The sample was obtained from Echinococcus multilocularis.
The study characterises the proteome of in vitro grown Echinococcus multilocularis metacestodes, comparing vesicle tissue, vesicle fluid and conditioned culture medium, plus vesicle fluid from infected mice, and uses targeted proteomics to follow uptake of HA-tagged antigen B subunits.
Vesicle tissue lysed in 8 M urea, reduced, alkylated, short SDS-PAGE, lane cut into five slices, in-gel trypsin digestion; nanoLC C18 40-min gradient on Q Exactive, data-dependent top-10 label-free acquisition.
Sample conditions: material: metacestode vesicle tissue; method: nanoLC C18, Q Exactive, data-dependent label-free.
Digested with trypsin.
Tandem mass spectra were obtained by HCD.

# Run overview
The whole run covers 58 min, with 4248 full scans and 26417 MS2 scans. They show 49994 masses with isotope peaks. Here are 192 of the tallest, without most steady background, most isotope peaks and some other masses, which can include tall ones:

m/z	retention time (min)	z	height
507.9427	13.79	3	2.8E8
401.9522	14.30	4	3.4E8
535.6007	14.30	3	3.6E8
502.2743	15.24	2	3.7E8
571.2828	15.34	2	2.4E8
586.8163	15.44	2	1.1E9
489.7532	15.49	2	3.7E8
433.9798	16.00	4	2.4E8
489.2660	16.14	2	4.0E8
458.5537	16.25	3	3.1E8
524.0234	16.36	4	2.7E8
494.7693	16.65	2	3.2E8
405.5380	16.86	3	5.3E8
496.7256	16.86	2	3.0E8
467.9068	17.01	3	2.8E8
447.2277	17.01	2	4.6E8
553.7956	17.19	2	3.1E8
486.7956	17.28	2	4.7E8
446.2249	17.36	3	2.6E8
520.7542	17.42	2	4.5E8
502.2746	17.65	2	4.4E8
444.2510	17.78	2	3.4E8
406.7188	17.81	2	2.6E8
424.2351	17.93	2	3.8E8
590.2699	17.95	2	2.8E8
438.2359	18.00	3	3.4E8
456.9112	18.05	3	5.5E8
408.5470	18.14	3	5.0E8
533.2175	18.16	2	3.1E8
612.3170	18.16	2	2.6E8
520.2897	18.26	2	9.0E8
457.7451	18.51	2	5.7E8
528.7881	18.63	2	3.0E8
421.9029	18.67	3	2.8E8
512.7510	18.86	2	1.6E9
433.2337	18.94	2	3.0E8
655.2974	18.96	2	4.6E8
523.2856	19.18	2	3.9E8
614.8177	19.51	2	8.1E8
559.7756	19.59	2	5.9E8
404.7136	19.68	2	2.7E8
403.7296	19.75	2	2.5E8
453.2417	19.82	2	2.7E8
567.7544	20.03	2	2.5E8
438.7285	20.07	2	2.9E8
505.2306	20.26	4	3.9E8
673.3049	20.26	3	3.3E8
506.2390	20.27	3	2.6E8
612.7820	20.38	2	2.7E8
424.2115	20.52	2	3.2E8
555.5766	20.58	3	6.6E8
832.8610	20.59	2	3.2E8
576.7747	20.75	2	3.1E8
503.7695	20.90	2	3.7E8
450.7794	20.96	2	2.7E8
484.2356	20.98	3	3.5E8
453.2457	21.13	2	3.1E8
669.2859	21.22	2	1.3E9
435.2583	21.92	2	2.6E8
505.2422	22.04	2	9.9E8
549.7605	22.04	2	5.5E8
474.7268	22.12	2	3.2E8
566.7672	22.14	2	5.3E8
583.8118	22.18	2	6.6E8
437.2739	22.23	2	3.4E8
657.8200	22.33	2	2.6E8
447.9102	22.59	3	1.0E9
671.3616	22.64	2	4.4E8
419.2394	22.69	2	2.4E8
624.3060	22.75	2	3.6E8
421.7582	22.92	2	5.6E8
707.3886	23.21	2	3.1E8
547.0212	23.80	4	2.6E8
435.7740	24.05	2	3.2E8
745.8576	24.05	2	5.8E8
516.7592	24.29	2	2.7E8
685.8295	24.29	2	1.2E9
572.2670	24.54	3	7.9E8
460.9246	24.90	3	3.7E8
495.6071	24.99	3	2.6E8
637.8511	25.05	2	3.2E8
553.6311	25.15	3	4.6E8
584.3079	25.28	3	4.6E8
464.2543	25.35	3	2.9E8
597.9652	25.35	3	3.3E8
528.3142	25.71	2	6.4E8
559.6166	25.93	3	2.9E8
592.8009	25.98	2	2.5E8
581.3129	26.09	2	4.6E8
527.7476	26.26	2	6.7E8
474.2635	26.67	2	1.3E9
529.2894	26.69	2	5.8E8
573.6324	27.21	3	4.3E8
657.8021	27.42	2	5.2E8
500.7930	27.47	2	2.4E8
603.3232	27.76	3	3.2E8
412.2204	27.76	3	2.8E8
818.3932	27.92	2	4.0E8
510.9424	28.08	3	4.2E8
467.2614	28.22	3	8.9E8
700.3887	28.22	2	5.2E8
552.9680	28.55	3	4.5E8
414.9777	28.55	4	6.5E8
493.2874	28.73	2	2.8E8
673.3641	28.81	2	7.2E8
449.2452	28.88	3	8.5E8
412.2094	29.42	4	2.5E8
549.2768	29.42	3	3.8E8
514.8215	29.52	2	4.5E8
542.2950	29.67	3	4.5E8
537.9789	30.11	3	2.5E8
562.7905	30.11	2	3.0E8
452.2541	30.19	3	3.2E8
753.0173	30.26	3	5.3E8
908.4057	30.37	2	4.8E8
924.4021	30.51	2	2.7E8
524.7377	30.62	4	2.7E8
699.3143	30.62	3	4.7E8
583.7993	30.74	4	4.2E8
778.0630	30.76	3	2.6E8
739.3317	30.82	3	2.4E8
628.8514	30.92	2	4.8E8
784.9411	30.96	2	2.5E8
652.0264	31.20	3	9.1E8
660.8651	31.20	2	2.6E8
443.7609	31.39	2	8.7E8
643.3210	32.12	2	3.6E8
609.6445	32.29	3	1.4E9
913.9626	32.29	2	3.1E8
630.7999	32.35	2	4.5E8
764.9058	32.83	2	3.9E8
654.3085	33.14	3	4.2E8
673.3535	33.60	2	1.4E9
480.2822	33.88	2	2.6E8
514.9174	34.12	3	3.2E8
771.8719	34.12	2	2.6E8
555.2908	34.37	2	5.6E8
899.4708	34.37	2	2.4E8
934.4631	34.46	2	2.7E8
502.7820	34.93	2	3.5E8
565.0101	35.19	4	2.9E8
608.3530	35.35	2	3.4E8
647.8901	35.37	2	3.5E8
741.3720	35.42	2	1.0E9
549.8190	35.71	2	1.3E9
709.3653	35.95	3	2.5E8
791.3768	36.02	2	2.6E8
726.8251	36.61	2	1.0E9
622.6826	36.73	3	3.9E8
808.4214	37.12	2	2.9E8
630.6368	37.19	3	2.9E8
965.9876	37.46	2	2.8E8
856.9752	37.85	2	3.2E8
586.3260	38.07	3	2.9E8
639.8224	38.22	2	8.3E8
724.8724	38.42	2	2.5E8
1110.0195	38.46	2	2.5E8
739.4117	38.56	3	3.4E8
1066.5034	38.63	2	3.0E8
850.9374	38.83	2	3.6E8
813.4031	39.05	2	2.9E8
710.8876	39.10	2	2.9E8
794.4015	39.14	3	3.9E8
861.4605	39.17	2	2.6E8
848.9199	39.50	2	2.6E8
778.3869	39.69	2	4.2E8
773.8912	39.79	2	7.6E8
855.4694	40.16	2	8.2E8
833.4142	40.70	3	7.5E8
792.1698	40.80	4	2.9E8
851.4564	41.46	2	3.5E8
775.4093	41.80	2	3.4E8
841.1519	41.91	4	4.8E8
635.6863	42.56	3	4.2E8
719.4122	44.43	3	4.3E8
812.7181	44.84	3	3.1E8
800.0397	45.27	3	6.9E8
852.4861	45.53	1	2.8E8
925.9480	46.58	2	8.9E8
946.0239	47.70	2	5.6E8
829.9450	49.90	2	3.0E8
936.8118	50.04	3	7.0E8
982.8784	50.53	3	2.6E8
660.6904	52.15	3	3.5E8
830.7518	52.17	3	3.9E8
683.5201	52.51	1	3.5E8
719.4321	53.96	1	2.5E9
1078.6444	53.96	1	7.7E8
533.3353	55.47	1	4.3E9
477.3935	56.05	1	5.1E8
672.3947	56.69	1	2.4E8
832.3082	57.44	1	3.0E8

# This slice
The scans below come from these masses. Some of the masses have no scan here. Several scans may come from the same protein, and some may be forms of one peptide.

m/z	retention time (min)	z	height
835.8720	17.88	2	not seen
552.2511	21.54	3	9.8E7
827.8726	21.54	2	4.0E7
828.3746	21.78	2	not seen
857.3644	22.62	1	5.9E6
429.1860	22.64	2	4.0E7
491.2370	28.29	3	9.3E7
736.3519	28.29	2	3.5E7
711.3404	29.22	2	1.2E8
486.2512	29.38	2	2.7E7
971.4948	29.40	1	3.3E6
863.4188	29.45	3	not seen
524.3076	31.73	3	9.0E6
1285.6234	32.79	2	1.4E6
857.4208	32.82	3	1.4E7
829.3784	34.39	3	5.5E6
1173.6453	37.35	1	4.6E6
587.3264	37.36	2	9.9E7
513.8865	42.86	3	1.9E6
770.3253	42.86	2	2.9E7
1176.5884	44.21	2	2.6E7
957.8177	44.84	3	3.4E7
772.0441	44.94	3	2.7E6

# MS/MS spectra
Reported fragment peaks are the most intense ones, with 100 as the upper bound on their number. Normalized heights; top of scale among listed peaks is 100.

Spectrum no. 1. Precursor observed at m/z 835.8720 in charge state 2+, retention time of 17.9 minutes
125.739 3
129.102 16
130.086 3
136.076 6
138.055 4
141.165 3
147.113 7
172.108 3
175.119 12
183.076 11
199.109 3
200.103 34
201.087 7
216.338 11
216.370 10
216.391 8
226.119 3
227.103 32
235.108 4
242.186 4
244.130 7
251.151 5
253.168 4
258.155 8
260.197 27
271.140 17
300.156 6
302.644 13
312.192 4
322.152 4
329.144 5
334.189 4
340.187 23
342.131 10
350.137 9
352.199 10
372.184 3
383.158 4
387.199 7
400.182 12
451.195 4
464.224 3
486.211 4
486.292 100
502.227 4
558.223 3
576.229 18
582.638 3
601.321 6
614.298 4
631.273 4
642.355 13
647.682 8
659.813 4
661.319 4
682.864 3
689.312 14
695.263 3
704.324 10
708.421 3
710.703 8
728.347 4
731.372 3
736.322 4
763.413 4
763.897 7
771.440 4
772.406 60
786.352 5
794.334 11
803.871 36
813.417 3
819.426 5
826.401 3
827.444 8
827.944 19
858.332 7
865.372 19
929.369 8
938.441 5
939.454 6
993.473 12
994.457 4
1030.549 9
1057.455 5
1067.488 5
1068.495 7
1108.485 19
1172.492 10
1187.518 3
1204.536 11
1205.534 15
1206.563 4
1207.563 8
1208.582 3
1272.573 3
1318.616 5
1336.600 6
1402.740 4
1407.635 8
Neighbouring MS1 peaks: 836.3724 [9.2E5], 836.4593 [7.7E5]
Peaks accounted for: immonium Y 136.076 | a2 172.108 | y1 175.119 | b2-NH3 183.076 | b2 200.103 | y2-CH4SO 258.155 | b3 271.140 | y2 322.152 | b4-NH3 383.158 | y3-CH4SO 387.199 | b4 400.182 | y3 451.195 | y4-CH4SO 502.227 | y5 695.263 | y12-CH4SO(2+) 704.324 | y12(2+) 736.322 | y6-CH4SO 794.334 | p-CH4SO(2+) 803.871 | b8 813.417 | y6 858.332 | y7-CH4SO 865.372 | y7 929.369 | y8 1057.455 | y9-CH4SO 1108.485 | y9 1172.492 | y10-CH4SO 1207.563 | y11-CH4SO 1336.600 | y12-CH4SO 1407.635
Top candidate: AQAEVDKAYEDEM[+15.9949]R
Chance of being right: 99%
Close rivals: none

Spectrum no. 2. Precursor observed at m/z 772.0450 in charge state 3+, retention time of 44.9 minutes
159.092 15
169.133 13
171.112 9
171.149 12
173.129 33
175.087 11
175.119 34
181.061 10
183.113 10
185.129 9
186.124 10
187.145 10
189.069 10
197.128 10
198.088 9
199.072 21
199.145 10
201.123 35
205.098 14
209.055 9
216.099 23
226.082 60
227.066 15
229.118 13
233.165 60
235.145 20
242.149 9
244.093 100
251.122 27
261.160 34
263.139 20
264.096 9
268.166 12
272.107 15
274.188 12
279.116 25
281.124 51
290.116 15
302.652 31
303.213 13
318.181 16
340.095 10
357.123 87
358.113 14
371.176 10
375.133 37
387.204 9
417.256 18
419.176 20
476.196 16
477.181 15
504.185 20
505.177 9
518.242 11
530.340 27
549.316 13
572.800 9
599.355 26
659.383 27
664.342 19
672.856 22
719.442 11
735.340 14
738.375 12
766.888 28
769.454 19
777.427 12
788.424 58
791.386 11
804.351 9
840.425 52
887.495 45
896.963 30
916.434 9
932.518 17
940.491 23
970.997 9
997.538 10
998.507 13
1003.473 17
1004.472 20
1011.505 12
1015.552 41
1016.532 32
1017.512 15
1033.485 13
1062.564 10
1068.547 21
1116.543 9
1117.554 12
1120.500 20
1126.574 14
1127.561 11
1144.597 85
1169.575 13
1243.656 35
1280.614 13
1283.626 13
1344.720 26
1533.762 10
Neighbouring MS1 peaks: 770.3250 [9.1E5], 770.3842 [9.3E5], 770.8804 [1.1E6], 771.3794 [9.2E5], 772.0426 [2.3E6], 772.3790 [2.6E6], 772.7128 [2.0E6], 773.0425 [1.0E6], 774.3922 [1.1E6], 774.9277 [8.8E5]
Peaks accounted for: internal-TV-CO 173.129 | internal-TV-H2O 183.113 | internal-GM 189.069 | internal-TV 201.123 | internal-FG 205.098 | a2 216.099 | b2-H2O 226.082 | b2-NH3 227.066 | internal-VE 229.118 | internal-FI-CO 233.165 | b2 244.093 | internal-MF-CO 251.122 | internal-FI 261.160 | internal-GMT-H2O 272.107 | internal-MF 279.116 | internal-GMT 290.116 | y2 303.213 | internal-IFG 318.181 | b3-H2O 357.123 | b3 375.133 | y3 417.256 | b4-H2O 504.185 | b4-NH3 505.177 | y4 530.340 | y9(2+) 572.800 | y5 659.383 | y11-NH3(2+) 664.342 | y11(2+) 672.856 | y12(2+) 738.375 | y13(2+) 766.888 | y6 788.424 | y14(2+) 840.425 | y7 887.495 | y15(2+) 896.963 | y8-H2O 997.538 | y8 1015.552 | y9-H2O 1126.574 | y9-NH3 1127.561 | y9 1144.597 | y10 1243.656 | y11 1344.720
Top candidate: ENMFIFGMTVEQVEELNRK
Chance of being right: 99%
Close rivals: none

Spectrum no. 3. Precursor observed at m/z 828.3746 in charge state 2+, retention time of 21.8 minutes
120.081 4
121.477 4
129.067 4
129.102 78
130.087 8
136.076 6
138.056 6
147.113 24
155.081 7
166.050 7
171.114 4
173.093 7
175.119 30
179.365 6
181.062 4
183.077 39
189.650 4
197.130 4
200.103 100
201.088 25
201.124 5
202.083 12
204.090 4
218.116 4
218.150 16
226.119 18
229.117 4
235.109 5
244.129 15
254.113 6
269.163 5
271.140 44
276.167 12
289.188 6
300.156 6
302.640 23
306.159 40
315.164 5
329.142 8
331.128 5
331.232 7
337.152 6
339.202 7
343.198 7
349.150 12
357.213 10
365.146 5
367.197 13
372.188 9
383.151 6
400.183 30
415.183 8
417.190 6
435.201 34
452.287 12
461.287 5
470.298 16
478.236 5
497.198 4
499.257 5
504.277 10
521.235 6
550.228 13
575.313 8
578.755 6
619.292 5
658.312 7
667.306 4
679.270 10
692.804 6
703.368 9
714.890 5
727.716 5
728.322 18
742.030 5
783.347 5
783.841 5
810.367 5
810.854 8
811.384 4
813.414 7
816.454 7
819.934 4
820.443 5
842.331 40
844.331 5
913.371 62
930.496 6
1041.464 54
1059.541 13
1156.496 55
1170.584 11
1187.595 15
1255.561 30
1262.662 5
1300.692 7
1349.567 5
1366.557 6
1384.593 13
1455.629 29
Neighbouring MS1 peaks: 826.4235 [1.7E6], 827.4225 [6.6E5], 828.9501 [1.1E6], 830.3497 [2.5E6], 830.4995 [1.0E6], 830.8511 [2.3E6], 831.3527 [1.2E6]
Peaks accounted for: immonium Y 136.076 | internal-AE-CO 173.093 | y1 175.119 | b2-NH3 183.077 | b2 200.103 | internal-AE 201.088 | internal-EV-CO 201.124 | internal-EV 229.117 | internal-AY 235.109 | internal-DK 244.129 | b3-NH3 254.113 | b3 271.140 | internal-AEV 300.156 | y2 306.159 | internal-DKA 315.164 | internal-VDK 343.198 | a4 372.188 | b4-NH3 383.151 | b4 400.183 | internal-AEVD 415.183 | y3-H2O 417.190 | y3 435.201 | b5 499.257 | y8(2+) 521.235 | y4 550.228 | y9(2+) 578.755 | y5 679.270 | y11(2+) 692.804 | y12(2+) 728.322 | y13-H2O(2+) 783.347 | y13-NH3(2+) 783.841 | b8 813.414 | y6 842.331 | y7 913.371 | y8 1041.464 | y9 1156.496 | y10 1255.561 | b12 1349.567 | y11 1384.593 | y12 1455.629
Top candidate: AQAEVDKAYEDEMR picked at isotope +1
Chance of being right: 99%
Close rivals: none

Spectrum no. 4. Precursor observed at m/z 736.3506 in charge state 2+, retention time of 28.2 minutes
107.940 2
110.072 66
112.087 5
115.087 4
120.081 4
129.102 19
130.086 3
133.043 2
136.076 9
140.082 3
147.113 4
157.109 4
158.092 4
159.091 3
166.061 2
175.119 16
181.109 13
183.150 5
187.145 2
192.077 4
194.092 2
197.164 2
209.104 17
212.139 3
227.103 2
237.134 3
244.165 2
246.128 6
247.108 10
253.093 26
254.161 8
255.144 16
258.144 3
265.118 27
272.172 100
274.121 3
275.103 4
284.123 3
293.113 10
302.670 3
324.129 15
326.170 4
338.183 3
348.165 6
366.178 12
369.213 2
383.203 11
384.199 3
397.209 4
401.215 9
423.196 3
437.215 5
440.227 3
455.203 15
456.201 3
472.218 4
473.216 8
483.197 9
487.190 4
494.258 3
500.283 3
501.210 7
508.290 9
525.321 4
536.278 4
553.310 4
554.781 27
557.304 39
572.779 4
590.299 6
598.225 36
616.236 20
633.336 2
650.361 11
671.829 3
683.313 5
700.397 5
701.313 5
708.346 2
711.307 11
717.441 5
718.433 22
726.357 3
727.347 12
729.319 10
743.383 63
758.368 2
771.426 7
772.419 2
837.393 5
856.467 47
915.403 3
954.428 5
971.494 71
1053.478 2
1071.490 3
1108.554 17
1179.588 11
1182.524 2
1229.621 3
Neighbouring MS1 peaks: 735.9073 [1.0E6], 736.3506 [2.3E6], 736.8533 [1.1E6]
Peaks accounted for: immonium H 110.072 | immonium R-NH3 112.087 | immonium Y 136.076 | y1-H2O 157.109 | y1-NH3 158.092 | immonium W 159.091 | y1 175.119 | internal-AH-CO 181.109 | internal-AH 209.104 | internal-EP 227.103 | internal-HD 253.093 | y2-H2O 254.161 | y2-NH3 255.144 | a2 265.118 | y2 272.172 | b2-H2O 275.103 | b2 293.113 | internal-AHD 324.129 | internal-VEP 326.170 | internal-HDI 366.178 | y3-H2O 383.203 | y3 401.215 | internal-AHDI 437.215 | internal-DIWG 472.218 | a4 473.216 | b4-H2O 483.197 | internal-YAHD 487.190 | y4 500.283 | b4 501.210 | y9(2+) 554.781 | y5 557.304 | y10(2+) 590.299 | b5-H2O 598.225 | b5 616.236 | y11(2+) 671.829 | b6-H2O 711.307 | y6-NH3 726.357 | p-H2O(2+) 727.347 | b6 729.319 | y6 743.383 | y7 856.467 | b7 915.403 | y8 971.494 | b9-H2O 1053.478 | b9 1071.490 | y9 1108.554 | y10 1179.588 | b10-H2O 1182.524
Top candidate: EYAHDIWGVEPR
Chance of being right: 99%
Close rivals: none

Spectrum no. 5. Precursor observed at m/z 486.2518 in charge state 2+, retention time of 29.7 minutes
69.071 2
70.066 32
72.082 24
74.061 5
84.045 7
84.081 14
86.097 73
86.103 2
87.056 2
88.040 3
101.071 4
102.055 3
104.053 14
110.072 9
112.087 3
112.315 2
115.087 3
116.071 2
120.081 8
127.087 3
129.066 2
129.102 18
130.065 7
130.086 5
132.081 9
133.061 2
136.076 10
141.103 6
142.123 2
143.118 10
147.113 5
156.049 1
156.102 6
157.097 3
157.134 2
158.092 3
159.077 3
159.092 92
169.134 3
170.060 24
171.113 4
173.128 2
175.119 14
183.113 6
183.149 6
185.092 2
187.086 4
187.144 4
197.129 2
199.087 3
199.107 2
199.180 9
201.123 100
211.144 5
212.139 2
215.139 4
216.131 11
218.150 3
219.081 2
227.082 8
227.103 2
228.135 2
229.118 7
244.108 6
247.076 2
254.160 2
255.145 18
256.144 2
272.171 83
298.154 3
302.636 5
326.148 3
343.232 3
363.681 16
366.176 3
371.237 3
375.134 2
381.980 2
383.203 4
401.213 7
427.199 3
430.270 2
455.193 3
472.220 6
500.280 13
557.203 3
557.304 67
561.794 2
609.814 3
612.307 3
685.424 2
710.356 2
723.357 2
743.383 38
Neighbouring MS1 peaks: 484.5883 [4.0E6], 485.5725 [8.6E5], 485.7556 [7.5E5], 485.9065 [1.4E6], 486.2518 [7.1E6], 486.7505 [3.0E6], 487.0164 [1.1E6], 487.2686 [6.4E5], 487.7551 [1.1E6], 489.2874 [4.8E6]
Against scan 4, this peptide measures about 500.20 Da lighter. Recurring here: scan 4's y1, y2, y3, y4, y5 and y6. Moved by the same mass: that scan's b6 to 229.118 (b2 here).
Peaks accounted for: immonium P 70.066 | immonium V 72.082 | immonium E-H2O 84.045 | immonium L/I 86.097 | a1 88.040 | immonium E 102.055 | immonium R-NH3 112.087 | internal-GV-CO 129.102 | internal-GV 157.097 | y1-NH3 158.092 | immonium W 159.092 | y1 175.119 | internal-EP-CO 199.107 | a2 201.123 | internal-EP 227.103 | b2 229.118 | internal-WG 244.108 | y2-H2O 254.160 | y2-NH3 255.145 | y2 272.171 | y6-NH3(2+) 363.681 | y3-H2O 383.203 | y3 401.213 | b4 472.220 | y4 500.280 | y5 557.304 | y6 743.383
Top candidate: DIWGVEPR
Chance of being right: 99%
Close rivals: none

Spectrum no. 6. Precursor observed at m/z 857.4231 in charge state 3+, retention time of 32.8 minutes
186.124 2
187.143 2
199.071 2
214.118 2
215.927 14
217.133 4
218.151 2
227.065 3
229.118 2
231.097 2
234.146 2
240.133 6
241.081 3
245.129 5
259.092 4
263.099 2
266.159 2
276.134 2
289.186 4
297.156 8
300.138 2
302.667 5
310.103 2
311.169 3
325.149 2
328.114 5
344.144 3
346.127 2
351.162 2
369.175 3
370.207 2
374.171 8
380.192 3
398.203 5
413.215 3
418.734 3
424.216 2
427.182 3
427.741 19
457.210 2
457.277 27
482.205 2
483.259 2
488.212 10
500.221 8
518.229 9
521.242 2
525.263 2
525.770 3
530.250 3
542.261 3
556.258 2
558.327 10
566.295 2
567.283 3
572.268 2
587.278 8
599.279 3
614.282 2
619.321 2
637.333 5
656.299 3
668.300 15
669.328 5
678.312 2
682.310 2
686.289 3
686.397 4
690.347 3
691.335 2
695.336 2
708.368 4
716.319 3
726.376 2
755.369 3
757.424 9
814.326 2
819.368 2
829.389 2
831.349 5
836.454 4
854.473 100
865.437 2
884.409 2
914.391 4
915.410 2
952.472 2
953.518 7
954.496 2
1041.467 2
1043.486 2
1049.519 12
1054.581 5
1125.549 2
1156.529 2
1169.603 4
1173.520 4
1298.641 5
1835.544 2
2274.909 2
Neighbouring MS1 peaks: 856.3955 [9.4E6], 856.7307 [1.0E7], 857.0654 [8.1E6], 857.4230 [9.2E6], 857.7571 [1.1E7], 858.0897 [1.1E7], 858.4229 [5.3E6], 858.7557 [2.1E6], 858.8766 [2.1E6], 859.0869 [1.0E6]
Peaks accounted for: internal-NV-CO 186.124 | internal-NV 214.118 | internal-PF-CO 217.133 | y2 218.151 | internal-VE 229.118 | a2 231.097 | internal-PAA 240.133 | b2-H2O 241.081 | internal-PF 245.129 | b2 259.092 | y3 289.186 | internal-PAQ 297.156 | internal-MPA 300.138 | internal-PAAA 311.169 | internal-EDT-H2O 328.114 | internal-VED 344.144 | internal-EDT 346.127 | b3-H2O 369.175 | y8-H2O(2+) 370.207 | internal-PFE 374.171 | internal-PAQT 398.203 | internal-PAPF 413.215 | y9-H2O(2+) 418.734 | y9(2+) 427.741 | b8-NH3(2+) 457.210 | y5 457.277 | internal-PFEN 488.212 | b4-H2O 500.221 | b4 518.229 | b9-H2O(2+) 521.242 | b9(2+) 530.250 | internal-PAPFE 542.261 | y6 558.327 | internal-PAQTPA 566.295 | b10(2+) 587.278 | internal-PAPFEN 656.299 | b6-H2O 668.300 | y8 757.424 | y9-H2O 836.454 | y9 854.473 | b9-H2O 1041.467 | y11 1054.581 | y12 1169.603 | b10 1173.520 | y13 1298.641
Top candidate: EEKMPAPFENVEDTVPAQTPAAAK
Chance of being right: 99%
Close rivals: none
Probable co-eluting peptide: HKTEADFQTAEEMPSGLQDAFSK/3 at m/z 856.39, with y2 234.146 | b2 266.159 | y6 695.336 | b7 829.389 | y8 865.437 | y9 952.472 | y10 1049.519

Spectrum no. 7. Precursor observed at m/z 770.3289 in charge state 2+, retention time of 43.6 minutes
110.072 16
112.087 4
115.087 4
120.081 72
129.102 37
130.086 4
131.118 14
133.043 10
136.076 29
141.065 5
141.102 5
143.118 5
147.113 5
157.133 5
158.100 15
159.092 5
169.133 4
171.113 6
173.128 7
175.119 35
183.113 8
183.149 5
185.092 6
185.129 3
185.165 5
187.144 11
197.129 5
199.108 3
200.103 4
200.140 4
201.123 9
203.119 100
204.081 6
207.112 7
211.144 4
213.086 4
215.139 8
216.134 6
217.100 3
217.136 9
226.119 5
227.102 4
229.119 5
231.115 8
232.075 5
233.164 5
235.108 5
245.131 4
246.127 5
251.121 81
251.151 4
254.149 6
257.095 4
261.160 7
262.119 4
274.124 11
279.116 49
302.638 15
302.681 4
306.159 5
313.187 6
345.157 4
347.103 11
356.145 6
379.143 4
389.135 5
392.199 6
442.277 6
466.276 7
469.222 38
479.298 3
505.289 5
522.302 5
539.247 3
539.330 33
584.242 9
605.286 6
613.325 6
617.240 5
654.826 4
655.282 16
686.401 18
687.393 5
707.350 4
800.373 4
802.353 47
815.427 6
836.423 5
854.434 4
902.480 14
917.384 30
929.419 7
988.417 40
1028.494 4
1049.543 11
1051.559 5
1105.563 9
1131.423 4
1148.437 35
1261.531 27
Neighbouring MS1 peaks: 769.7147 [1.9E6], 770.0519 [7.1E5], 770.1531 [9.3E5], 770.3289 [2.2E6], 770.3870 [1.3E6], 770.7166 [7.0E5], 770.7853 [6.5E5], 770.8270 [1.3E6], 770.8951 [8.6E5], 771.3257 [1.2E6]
Peaks accounted for: immonium R-NH3 112.087 | immonium F 120.081 | immonium C(cam) 133.043 | immonium Y 136.076 | y1 175.119 | internal-C[+57.0215]A-CO 204.081 | internal-ML-CO 217.136 | internal-C[+57.0215]A 232.075 | internal-ML 245.131 | internal-LC[+57.0215]-CO 246.127 | a2 251.121 | internal-LC[+57.0215] 274.124 | b2 279.116 | y2 306.159 | internal-LC[+57.0215]A 345.157 | internal-C[+57.0215]AD 347.103 | b3 392.199 | y3 469.222 | y5 655.282 | y6 802.353 | y7 917.384 | y8 988.417 | y9-NH3 1131.423 | y10 1261.531
Top candidate: FMLC[+57.0215]ADFADYMR
Chance of being right: 99%
Close rivals: none

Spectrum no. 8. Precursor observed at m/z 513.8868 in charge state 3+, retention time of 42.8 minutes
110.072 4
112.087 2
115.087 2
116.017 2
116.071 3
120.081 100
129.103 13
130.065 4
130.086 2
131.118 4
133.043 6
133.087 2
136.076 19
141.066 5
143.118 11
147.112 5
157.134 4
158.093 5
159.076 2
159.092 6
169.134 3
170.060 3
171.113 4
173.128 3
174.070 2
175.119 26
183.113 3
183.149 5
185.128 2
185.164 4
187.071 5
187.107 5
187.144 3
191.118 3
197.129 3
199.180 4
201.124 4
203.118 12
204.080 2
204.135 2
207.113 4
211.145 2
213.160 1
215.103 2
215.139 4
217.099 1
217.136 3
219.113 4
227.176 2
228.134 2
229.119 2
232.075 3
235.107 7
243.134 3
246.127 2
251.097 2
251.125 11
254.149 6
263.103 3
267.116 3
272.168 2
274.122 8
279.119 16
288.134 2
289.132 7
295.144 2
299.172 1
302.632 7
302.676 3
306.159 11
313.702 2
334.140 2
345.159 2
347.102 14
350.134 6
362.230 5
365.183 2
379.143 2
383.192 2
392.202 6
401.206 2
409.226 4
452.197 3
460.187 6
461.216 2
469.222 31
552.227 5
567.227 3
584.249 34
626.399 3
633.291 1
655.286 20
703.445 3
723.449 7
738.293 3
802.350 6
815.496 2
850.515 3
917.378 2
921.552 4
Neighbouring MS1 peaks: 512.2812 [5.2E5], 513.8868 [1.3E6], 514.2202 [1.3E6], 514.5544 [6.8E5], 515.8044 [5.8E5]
The same neutral mass as scan 7, at another charge. The peaks in common include that scan's b2, b3, y1, y2, y3, y5, y6 and y7.
Peaks accounted for: immonium R-NH3 112.087 | immonium F 120.081 | immonium C(cam) 133.043 | immonium Y 136.076 | y1-NH3 158.093 | internal-AD-CO 159.076 | y1 175.119 | internal-AD 187.071 | internal-FA-CO 191.118 | internal-C[+57.0215]A-CO 204.080 | internal-FA 219.113 | internal-C[+57.0215]A 232.075 | internal-DF-CO 235.107 | internal-LC[+57.0215]-CO 246.127 | internal-DF 263.103 | internal-LC[+57.0215] 274.122 | b2 279.119 | y2-NH3 289.132 | y2 306.159 | internal-ADF 334.140 | internal-LC[+57.0215]A 345.159 | internal-C[+57.0215]AD 347.102 | internal-ADY 350.134 | b3 392.202 | y3-NH3 452.197 | internal-LC[+57.0215]AD 460.187 | y3 469.222 | b4 552.227 | y4-NH3 567.227 | y4 584.249 | y5 655.286 | b6 738.293 | y6 802.350 | y7 917.378
Top candidate: FMLC[+57.0215]ADFADYMR
Chance of being right: 99%
Close rivals: none

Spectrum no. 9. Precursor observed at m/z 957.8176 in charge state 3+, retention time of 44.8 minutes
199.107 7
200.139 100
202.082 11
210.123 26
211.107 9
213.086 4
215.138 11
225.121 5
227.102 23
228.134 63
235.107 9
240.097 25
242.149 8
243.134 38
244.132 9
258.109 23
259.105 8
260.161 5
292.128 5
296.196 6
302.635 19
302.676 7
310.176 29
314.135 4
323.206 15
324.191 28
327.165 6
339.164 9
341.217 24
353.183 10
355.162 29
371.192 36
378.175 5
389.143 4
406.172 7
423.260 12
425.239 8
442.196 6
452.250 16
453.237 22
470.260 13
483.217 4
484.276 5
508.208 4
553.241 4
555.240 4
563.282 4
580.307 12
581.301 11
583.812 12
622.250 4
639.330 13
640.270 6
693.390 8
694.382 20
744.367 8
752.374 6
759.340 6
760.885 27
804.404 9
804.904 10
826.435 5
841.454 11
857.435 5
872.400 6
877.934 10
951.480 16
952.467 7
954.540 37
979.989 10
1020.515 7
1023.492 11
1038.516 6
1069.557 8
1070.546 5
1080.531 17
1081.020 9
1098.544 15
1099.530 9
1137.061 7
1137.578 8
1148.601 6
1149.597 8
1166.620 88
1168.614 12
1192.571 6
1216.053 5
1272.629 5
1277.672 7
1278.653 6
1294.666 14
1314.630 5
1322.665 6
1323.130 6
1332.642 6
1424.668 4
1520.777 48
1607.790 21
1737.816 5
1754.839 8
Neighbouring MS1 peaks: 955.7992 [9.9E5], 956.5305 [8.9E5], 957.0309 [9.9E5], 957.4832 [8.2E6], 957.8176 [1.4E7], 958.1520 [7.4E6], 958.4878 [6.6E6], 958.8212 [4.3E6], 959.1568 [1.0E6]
Peaks accounted for: internal-PE-CO 199.107 | a2 200.139 | internal-NS 202.082 | b2-H2O 210.123 | b2-NH3 211.107 | internal-PD 213.086 | internal-LE-CO 215.138 | internal-LE-H2O 225.121 | internal-PE 227.102 | b2 228.134 | internal-FS 235.107 | internal-EQ-H2O 240.097 | internal-QL 242.149 | internal-LE 243.134 | internal-EQ 258.109 | internal-NSG 259.105 | internal-SGF 292.128 | y2 310.176 | internal-SPE 314.135 | b3-H2O 323.206 | b3-NH3 324.191 | b3 341.217 | internal-LEQ-H2O 353.183 | internal-PEQ 355.162 | internal-LEQ 371.192 | internal-NSGF 406.172 | y3 423.260 | b4-H2O 452.250 | b4-NH3 453.237 | b4 470.260 | internal-LEQL 484.276 | b5-H2O 580.307 | b5-NH3 581.301 | y9(2+) 583.812 | y10-NH3(2+) 639.330 | b6-H2O 693.390 | y5 694.382 | internal-PDLFRD 744.367 | y12-NH3(2+) 752.374 | y12(2+) 760.885 | y13(2+) 804.404 | y13(2+) isotope 804.904 | y6 841.454 | y14(2+) 877.934 | y15(2+) 951.480 | b9-NH3 952.467 | y7 954.540 | y16(2+) 979.989 | y17(2+) 1023.492 | y8 1069.557 | y18(2+) 1080.531 | b10-H2O 1098.544 | b10-NH3 1099.530 | y19(2+) 1137.061 | y9-H2O 1148.601 | y9-NH3 1149.597 | y9 1166.620 | y20-NH3(2+) 1192.571 | b22-NH3(2+) 1272.629 | y10-NH3 1277.672 | y10 1294.666 | b12-H2O 1332.642 | y12 1520.777 | y13 1607.790 | y14-NH3 1737.816
Top candidate: QVLEQLNSGFFSPEQPDLFRDIYK picked at isotope +1
Chance of being right: 99%
Close rivals: none

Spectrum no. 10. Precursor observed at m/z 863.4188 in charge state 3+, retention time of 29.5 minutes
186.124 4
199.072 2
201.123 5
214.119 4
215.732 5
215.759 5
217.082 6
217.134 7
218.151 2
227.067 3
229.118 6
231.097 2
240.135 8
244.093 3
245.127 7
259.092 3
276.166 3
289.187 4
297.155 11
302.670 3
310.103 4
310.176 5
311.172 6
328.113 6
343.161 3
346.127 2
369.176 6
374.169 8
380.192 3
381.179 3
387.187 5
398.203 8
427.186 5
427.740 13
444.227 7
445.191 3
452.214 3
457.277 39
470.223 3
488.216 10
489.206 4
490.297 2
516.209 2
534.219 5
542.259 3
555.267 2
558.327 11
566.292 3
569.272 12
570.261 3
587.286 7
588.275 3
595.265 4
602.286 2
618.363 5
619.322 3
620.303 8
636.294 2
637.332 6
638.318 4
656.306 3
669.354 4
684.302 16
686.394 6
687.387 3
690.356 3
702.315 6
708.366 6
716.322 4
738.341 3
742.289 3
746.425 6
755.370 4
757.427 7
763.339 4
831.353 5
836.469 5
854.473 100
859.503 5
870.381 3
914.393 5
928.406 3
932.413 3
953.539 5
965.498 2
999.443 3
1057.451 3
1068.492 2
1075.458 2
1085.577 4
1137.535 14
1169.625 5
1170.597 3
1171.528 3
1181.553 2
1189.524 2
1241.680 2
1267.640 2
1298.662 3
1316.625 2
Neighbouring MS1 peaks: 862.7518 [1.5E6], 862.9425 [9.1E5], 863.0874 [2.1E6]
Peaks accounted for: internal-NV-CO 186.124 | internal-DT-H2O 199.072 | y2-NH3 201.123 | internal-NV 214.119 | internal-DT 217.082 | internal-PF-CO 217.134 | y2 218.151 | internal-VE 229.118 | a2 231.097 | internal-PAA 240.135 | internal-EN 244.093 | internal-PF 245.127 | b2 259.092 | y3 289.187 | internal-PAQ 297.155 | internal-PAAA 311.172 | internal-EDT-H2O 328.113 | internal-ENV 343.161 | internal-EDT 346.127 | b3-H2O 369.176 | internal-PFE 374.169 | b3 387.187 | internal-PAQT 398.203 | y9(2+) 427.740 | internal-KM[+15.9949]PA 444.227 | internal-VEDT 445.191 | y5 457.277 | b4-CH4SO 470.223 | internal-PFEN 488.216 | b4-H2O 516.209 | b4 534.219 | internal-PAPFE 542.259 | y6 558.327 | internal-PAQTPA 566.292 | internal-PFENV 587.286 | b10(2+) 595.265 | b11-NH3(2+) 636.294 | b6-CH4SO 638.318 | internal-PAPFEN 656.306 | y7-NH3 669.354 | b6-H2O 684.302 | y7 686.394 | y14-H2O(2+) 690.356 | b6 702.315 | internal-PFENVE 716.322 | y8 757.427 | y9-H2O 836.469 | y9 854.473 | y10 953.539 | y12 1169.625 | b10-H2O 1171.528 | b10 1189.524 | y13 1298.662
Top candidate: EEKM[+15.9949]PAPFENVEDTVPAQTPAAAK picked at isotope +2
Chance of being right: 99%
Close rivals: none

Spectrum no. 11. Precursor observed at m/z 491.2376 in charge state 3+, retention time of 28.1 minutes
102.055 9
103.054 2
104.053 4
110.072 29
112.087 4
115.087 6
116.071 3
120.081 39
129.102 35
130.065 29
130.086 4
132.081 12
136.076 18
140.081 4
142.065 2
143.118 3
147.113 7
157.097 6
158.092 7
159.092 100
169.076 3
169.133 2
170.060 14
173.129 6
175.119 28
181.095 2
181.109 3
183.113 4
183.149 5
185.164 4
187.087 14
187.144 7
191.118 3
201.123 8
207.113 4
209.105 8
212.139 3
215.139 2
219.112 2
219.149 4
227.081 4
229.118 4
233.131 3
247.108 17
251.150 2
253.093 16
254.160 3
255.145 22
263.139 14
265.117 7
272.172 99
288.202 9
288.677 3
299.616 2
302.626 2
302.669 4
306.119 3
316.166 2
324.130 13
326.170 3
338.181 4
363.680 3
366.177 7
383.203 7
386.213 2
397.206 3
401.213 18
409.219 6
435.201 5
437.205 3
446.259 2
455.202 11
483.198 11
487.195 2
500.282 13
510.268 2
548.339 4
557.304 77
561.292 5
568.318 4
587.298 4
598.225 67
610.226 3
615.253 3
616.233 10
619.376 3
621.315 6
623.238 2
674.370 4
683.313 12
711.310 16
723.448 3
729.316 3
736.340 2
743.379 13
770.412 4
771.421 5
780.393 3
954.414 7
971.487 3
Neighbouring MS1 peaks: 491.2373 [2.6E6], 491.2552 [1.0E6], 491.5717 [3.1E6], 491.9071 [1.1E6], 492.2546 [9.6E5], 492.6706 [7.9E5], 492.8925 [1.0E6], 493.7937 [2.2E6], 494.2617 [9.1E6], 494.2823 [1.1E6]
The same neutral mass as scan 4, in a different charge state and at about the same time. Shared peaks include that scan's b6, y1, y2, y3, y4, y5, y6 and y8.
Peaks accounted for: a1 102.055 | immonium H 110.072 | immonium R-NH3 112.087 | internal-GV-CO 129.102 | immonium Y 136.076 | internal-GV 157.097 | y1-NH3 158.092 | immonium W 159.092 | y1 175.119 | internal-AH-CO 181.109 | internal-DI-CO 201.123 | internal-AH 209.105 | internal-DI 229.118 | internal-HD 253.093 | y2-H2O 254.160 | y2-NH3 255.145 | a2 265.117 | y2 272.172 | b5-H2O(2+) 299.616 | internal-AHD 324.130 | internal-VEP 326.170 | y6-NH3(2+) 363.680 | internal-HDI 366.177 | y3-H2O 383.203 | y3 401.213 | b4-H2O 483.198 | internal-YAHD 487.195 | y4 500.282 | y5 557.304 | b5-H2O 598.225 | b5 616.233 | b6-H2O 711.310 | b6 729.316 | y6 743.379 | b8-H2O 954.414 | y8 971.487
Top candidate: EYAHDIWGVEPR
Chance of being right: 99%
Close rivals: none

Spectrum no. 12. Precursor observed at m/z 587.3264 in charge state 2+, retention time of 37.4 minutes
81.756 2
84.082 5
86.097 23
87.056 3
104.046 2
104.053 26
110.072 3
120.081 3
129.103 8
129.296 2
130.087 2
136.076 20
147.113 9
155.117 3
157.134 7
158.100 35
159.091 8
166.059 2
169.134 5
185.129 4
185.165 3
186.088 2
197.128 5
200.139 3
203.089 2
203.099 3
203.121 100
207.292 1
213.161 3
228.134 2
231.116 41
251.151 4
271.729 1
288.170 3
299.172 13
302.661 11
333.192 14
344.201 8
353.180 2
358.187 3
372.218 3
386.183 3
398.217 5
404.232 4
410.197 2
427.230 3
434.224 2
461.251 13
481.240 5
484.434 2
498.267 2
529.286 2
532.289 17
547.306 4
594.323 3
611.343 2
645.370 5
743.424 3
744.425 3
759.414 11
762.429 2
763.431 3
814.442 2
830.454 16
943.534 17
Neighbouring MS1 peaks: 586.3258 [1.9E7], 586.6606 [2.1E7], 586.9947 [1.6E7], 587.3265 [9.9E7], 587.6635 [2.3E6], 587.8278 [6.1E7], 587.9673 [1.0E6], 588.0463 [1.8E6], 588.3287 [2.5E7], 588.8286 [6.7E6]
Peaks accounted for: immonium K-NH3 84.082 | immonium L/I 86.097 | immonium N 87.056 | immonium M 104.053 | y1-H2O 129.103 | y1-NH3 130.087 | y1 147.113 | internal-LA-CO 157.134 | immonium W 159.091 | internal-LA 185.129 | internal-VL-CO 185.165 | internal-AN 186.088 | internal-NI-CO 200.139 | a2 203.121 | internal-VL 213.161 | internal-NI 228.134 | b2 231.116 | internal-LAN 299.172 | y2 333.192 | b3 344.201 | internal-AGAW 386.183 | y3 404.232 | y4 461.251 | b5 529.286 | y5 532.289 | y6 645.370 | y7 759.414 | y8 830.454 | y9 943.534
Top candidate: MVLANIAGAWK
Chance of being right: 99%
Close rivals: none
Probable co-eluting peptide: IHFPLATYAPVISAEK/3 at m/z 586.33, with b2 251.151 | b3 398.217 | y4 434.224 | y5 547.306 | y7 743.424

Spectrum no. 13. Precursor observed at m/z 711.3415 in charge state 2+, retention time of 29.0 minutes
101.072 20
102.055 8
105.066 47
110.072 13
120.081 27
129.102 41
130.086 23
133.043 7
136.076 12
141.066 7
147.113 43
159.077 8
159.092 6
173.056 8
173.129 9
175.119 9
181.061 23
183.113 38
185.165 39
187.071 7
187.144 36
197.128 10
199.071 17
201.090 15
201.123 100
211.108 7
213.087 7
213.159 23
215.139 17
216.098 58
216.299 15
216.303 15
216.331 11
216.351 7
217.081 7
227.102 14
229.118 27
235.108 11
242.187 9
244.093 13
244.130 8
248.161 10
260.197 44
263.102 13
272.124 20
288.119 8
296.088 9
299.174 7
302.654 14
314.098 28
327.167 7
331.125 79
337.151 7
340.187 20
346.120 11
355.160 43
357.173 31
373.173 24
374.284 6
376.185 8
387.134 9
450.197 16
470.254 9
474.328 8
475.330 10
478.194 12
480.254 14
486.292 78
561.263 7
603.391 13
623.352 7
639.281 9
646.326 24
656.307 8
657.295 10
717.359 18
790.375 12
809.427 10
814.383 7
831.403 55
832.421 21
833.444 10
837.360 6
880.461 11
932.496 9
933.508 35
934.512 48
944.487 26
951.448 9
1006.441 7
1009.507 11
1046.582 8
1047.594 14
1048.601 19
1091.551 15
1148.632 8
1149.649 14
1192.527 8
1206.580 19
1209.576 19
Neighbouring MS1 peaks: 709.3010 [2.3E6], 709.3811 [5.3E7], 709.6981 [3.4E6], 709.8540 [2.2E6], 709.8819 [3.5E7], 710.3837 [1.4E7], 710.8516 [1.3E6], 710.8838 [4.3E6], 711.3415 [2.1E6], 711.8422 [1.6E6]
Peaks accounted for: immonium Q 101.072 | immonium E 102.055 | immonium F 120.081 | y1-H2O 129.102 | y1-NH3 130.086 | immonium C(cam) 133.043 | y1 147.113 | b2-NH3 199.071 | b2 216.098 | y2-H2O 242.187 | y2 260.197 | internal-INA 299.174 | b3-NH3 314.098 | b3 331.125 | internal-PEL 340.187 | internal-NAC[+57.0215] 346.120 | internal-DFI 376.185 | internal-C[+57.0215]PE 387.134 | a4 450.197 | b4 478.194 | y4 486.292 | y5 646.326 | y6 717.359 | y7-NH3 814.383 | y7 831.403 | y8 944.487 | y9 1091.551 | y10 1206.580
Top candidate: SQDFINAC[+57.0215]PELK
Chance of being right: 99%
Close rivals: none

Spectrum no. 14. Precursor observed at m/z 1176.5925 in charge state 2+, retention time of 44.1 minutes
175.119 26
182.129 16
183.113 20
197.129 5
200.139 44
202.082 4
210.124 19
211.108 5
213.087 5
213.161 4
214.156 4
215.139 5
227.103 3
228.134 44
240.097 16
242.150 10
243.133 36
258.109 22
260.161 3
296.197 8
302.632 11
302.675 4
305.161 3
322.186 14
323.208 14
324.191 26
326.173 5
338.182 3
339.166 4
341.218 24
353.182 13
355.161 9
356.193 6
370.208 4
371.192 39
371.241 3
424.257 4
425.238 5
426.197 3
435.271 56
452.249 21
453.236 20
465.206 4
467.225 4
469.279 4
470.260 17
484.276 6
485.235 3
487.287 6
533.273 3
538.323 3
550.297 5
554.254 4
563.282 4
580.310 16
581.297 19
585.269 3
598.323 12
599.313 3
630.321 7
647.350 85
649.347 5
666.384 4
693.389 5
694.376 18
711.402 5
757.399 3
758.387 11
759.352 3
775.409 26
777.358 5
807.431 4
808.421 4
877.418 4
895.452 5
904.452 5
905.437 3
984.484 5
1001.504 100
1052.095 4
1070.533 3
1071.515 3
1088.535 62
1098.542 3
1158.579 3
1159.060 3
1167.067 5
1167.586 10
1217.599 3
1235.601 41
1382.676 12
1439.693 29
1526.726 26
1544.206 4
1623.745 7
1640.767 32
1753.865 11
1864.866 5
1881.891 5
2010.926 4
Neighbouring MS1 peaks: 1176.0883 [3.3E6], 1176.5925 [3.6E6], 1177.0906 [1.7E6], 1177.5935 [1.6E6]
Peaks accounted for: y1 175.119 | a2 200.139 | internal-NS 202.082 | b2-H2O 210.124 | b2-NH3 211.108 | internal-PD 213.087 | internal-VL 213.161 | internal-QL-CO 214.156 | internal-LE-CO 215.139 | internal-PE 227.103 | b2 228.134 | internal-EQ-H2O 240.097 | internal-QL 242.150 | internal-LE 243.133 | internal-EQ 258.109 | y2-NH3 305.161 | y2 322.186 | b3-H2O 323.208 | b3-NH3 324.191 | internal-PDL 326.173 | b3 341.218 | internal-LEQ-H2O 353.182 | internal-PEQ 355.161 | internal-QLN 356.193 | internal-LEQ 371.192 | y3 435.271 | b4-H2O 452.249 | b4-NH3 453.236 | b4 470.260 | internal-LEQL 484.276 | internal-EQLN 485.235 | y4-NH3 533.273 | y4 550.297 | b5-H2O 580.310 | b5-NH3 581.297 | b5 598.323 | y5-NH3 630.321 | y5 647.350 | b6-H2O 693.389 | b6-NH3 694.376 | b6 711.402 | y6-H2O 757.399 | y6-NH3 758.387 | y6 775.409 | b7-H2O 807.431 | b7-NH3 808.421 | b8-NH3 895.452 | y7 904.452 | y8-NH3 984.484 | y8 1001.504 | y9-H2O 1070.533 | y9-NH3 1071.515 | y9 1088.535 | y10-H2O 1217.599 | y10 1235.601 | y11 1382.676 | y12 1439.693 | y13 1526.726 | y14-NH3 1623.745 | y14 1640.767 | y15 1753.865
Top candidate: QVLEQLNSGFFSPEQPDLFR picked at isotope +1
Chance of being right: 99%
Close rivals: none

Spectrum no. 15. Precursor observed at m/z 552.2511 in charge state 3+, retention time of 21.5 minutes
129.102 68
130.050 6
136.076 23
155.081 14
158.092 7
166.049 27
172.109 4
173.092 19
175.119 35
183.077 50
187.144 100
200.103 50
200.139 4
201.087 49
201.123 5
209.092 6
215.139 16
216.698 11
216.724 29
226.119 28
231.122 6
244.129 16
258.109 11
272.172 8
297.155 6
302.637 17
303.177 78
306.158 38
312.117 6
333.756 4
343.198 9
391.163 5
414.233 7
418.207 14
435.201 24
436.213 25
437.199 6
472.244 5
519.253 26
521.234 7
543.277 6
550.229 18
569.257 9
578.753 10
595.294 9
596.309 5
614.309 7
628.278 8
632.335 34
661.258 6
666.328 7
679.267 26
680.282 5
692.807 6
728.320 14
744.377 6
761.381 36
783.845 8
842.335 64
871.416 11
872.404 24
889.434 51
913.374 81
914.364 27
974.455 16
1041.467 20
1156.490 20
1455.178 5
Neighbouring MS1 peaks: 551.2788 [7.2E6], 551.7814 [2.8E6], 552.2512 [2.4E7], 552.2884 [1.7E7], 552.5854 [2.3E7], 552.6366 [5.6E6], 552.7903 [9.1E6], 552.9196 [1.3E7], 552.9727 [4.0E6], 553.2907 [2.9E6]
Relative to scan 1, the neutral mass is about 16.00 Da lighter. Recurring here: that scan's b2 and y1. Shifted by that mass: that scan's y2 to 306.158, y3 to 435.201, y5 to 679.267, y6 to 842.335, y7 to 913.374.
Peaks accounted for: immonium Y 136.076 | y1-NH3 158.092 | a2 172.109 | y1 175.119 | b2-NH3 183.077 | b2 200.103 | y2 306.158 | internal-VDKA 414.233 | y3 435.201 | y8(2+) 521.234 | y4 550.229 | y9(2+) 578.753 | y10(2+) 628.278 | y5-H2O 661.258 | y5 679.267 | y11(2+) 692.807 | y12(2+) 728.320 | y13-NH3(2+) 783.845 | y6 842.335 | y7 913.374 | y8 1041.467 | y9 1156.490
Top candidate: AQAEVDKAYEDEMR
Chance of being right: 99%
Close rivals: none
Probable co-eluting peptide: TLQELTDQR/2 at m/z 552.29, with b2 215.139 | y2 303.177 | b3 343.198 | y3 418.207 | b4 472.244 | y4 519.253 | y5 632.335 | y6 761.381 | y7 889.434

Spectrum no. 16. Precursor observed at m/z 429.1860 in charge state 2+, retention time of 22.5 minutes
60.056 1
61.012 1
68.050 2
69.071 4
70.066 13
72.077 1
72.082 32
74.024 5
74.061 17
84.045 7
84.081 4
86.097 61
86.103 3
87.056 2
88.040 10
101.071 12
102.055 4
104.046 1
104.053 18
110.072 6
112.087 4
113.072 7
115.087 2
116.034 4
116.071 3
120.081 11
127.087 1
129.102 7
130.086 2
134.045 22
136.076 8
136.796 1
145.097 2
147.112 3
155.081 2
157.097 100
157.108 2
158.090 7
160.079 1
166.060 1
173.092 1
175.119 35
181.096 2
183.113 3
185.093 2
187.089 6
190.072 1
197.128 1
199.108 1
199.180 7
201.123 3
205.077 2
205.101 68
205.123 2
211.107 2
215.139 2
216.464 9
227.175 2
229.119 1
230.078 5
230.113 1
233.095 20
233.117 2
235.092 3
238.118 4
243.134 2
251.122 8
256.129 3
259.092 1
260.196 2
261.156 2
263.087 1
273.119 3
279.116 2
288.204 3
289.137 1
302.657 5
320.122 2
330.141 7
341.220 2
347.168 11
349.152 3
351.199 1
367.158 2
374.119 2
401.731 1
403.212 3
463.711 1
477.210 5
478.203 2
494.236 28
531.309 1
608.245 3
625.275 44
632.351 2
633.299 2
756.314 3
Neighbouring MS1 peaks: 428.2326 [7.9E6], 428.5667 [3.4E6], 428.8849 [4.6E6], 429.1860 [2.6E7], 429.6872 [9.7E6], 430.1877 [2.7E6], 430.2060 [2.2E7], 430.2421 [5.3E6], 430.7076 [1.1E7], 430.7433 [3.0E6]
Peaks accounted for: a1 74.061 | immonium D 88.040 | immonium M 104.053 | immonium R-NH3 112.087 | immonium F 120.081 | y1-H2O 157.108 | y1-NH3 158.090 | y1 175.119 | a2 205.101 | b2 233.095 | y2-NH3 273.119 | internal-FGD 320.122 | y3-NH3 330.141 | y3 347.168 | y4-NH3 477.210 | y4 494.236 | y5-NH3 608.245 | y5 625.275 | y6 756.314
Top candidate: TMMFGDR
Chance of being right: 99%
Close rivals: none

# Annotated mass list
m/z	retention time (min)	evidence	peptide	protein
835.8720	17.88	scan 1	AQAEVDKAYEDEM[+15.9949]R	Alpha-1,4 glucan phosphorylase (A0A068Y3L6)
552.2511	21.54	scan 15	AQAEVDKAYEDEMR	Alpha-1,4 glucan phosphorylase (A0A068Y3L6)
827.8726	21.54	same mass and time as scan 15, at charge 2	AQAEVDKAYEDEMR	Alpha-1,4 glucan phosphorylase (A0A068Y3L6)
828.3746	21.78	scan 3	AQAEVDKAYEDEMR picked at isotope +1	Alpha-1,4 glucan phosphorylase (A0A068Y3L6)
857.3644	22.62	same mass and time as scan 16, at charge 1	TMMFGDR	Alpha-1,4 glucan phosphorylase (A0A068Y3L6)
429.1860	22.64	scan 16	TMMFGDR	Alpha-1,4 glucan phosphorylase (A0A068Y3L6)
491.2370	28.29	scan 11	EYAHDIWGVEPR	Alpha-1,4 glucan phosphorylase (A0A068Y3L6)
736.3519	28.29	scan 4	EYAHDIWGVEPR	Alpha-1,4 glucan phosphorylase (A0A068Y3L6)
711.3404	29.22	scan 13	SQDFINAC[+57.0215]PELK	Alpha-1,4 glucan phosphorylase (A0A068Y3L6)
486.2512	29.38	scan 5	DIWGVEPR	Alpha-1,4 glucan phosphorylase (A0A068Y3L6)
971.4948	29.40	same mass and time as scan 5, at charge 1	DIWGVEPR	Alpha-1,4 glucan phosphorylase (A0A068Y3L6)
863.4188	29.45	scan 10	EEKM[+15.9949]PAPFENVEDTVPAQTPAAAK picked at isotope +2	Alpha-1,4 glucan phosphorylase (A0A068Y3L6)
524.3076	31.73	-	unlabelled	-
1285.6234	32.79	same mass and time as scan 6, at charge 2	EEKMPAPFENVEDTVPAQTPAAAK	Alpha-1,4 glucan phosphorylase (A0A068Y3L6)
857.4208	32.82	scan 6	EEKMPAPFENVEDTVPAQTPAAAK	Alpha-1,4 glucan phosphorylase (A0A068Y3L6)
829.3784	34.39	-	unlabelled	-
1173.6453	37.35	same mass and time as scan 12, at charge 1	MVLANIAGAWK	Alpha-1,4 glucan phosphorylase (A0A068Y3L6)
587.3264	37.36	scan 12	MVLANIAGAWK	Alpha-1,4 glucan phosphorylase (A0A068Y3L6)
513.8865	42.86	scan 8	FMLC[+57.0215]ADFADYMR	Alpha-1,4 glucan phosphorylase (A0A068Y3L6)
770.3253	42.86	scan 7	FMLC[+57.0215]ADFADYMR	Alpha-1,4 glucan phosphorylase (A0A068Y3L6)
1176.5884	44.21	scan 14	QVLEQLNSGFFSPEQPDLFR picked at isotope +1	Alpha-1,4 glucan phosphorylase (A0A068Y3L6)
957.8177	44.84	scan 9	QVLEQLNSGFFSPEQPDLFRDIYK picked at isotope +1	Alpha-1,4 glucan phosphorylase (A0A068Y3L6)
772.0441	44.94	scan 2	ENMFIFGMTVEQVEELNRK	Alpha-1,4 glucan phosphorylase (A0A068Y3L6)

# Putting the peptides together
- Scans 1, 2, 3, 4, 5, 6, 7, 8, 9, 10, 11, 12, 13, 14, 15 and 16: 11 peptides of Alpha-1,4 glucan phosphorylase (EmuJ_000501600, A0A068Y3L6). These scans cover residues 704-722, 726-794, 798-808 and 817-852 of its 852 residues.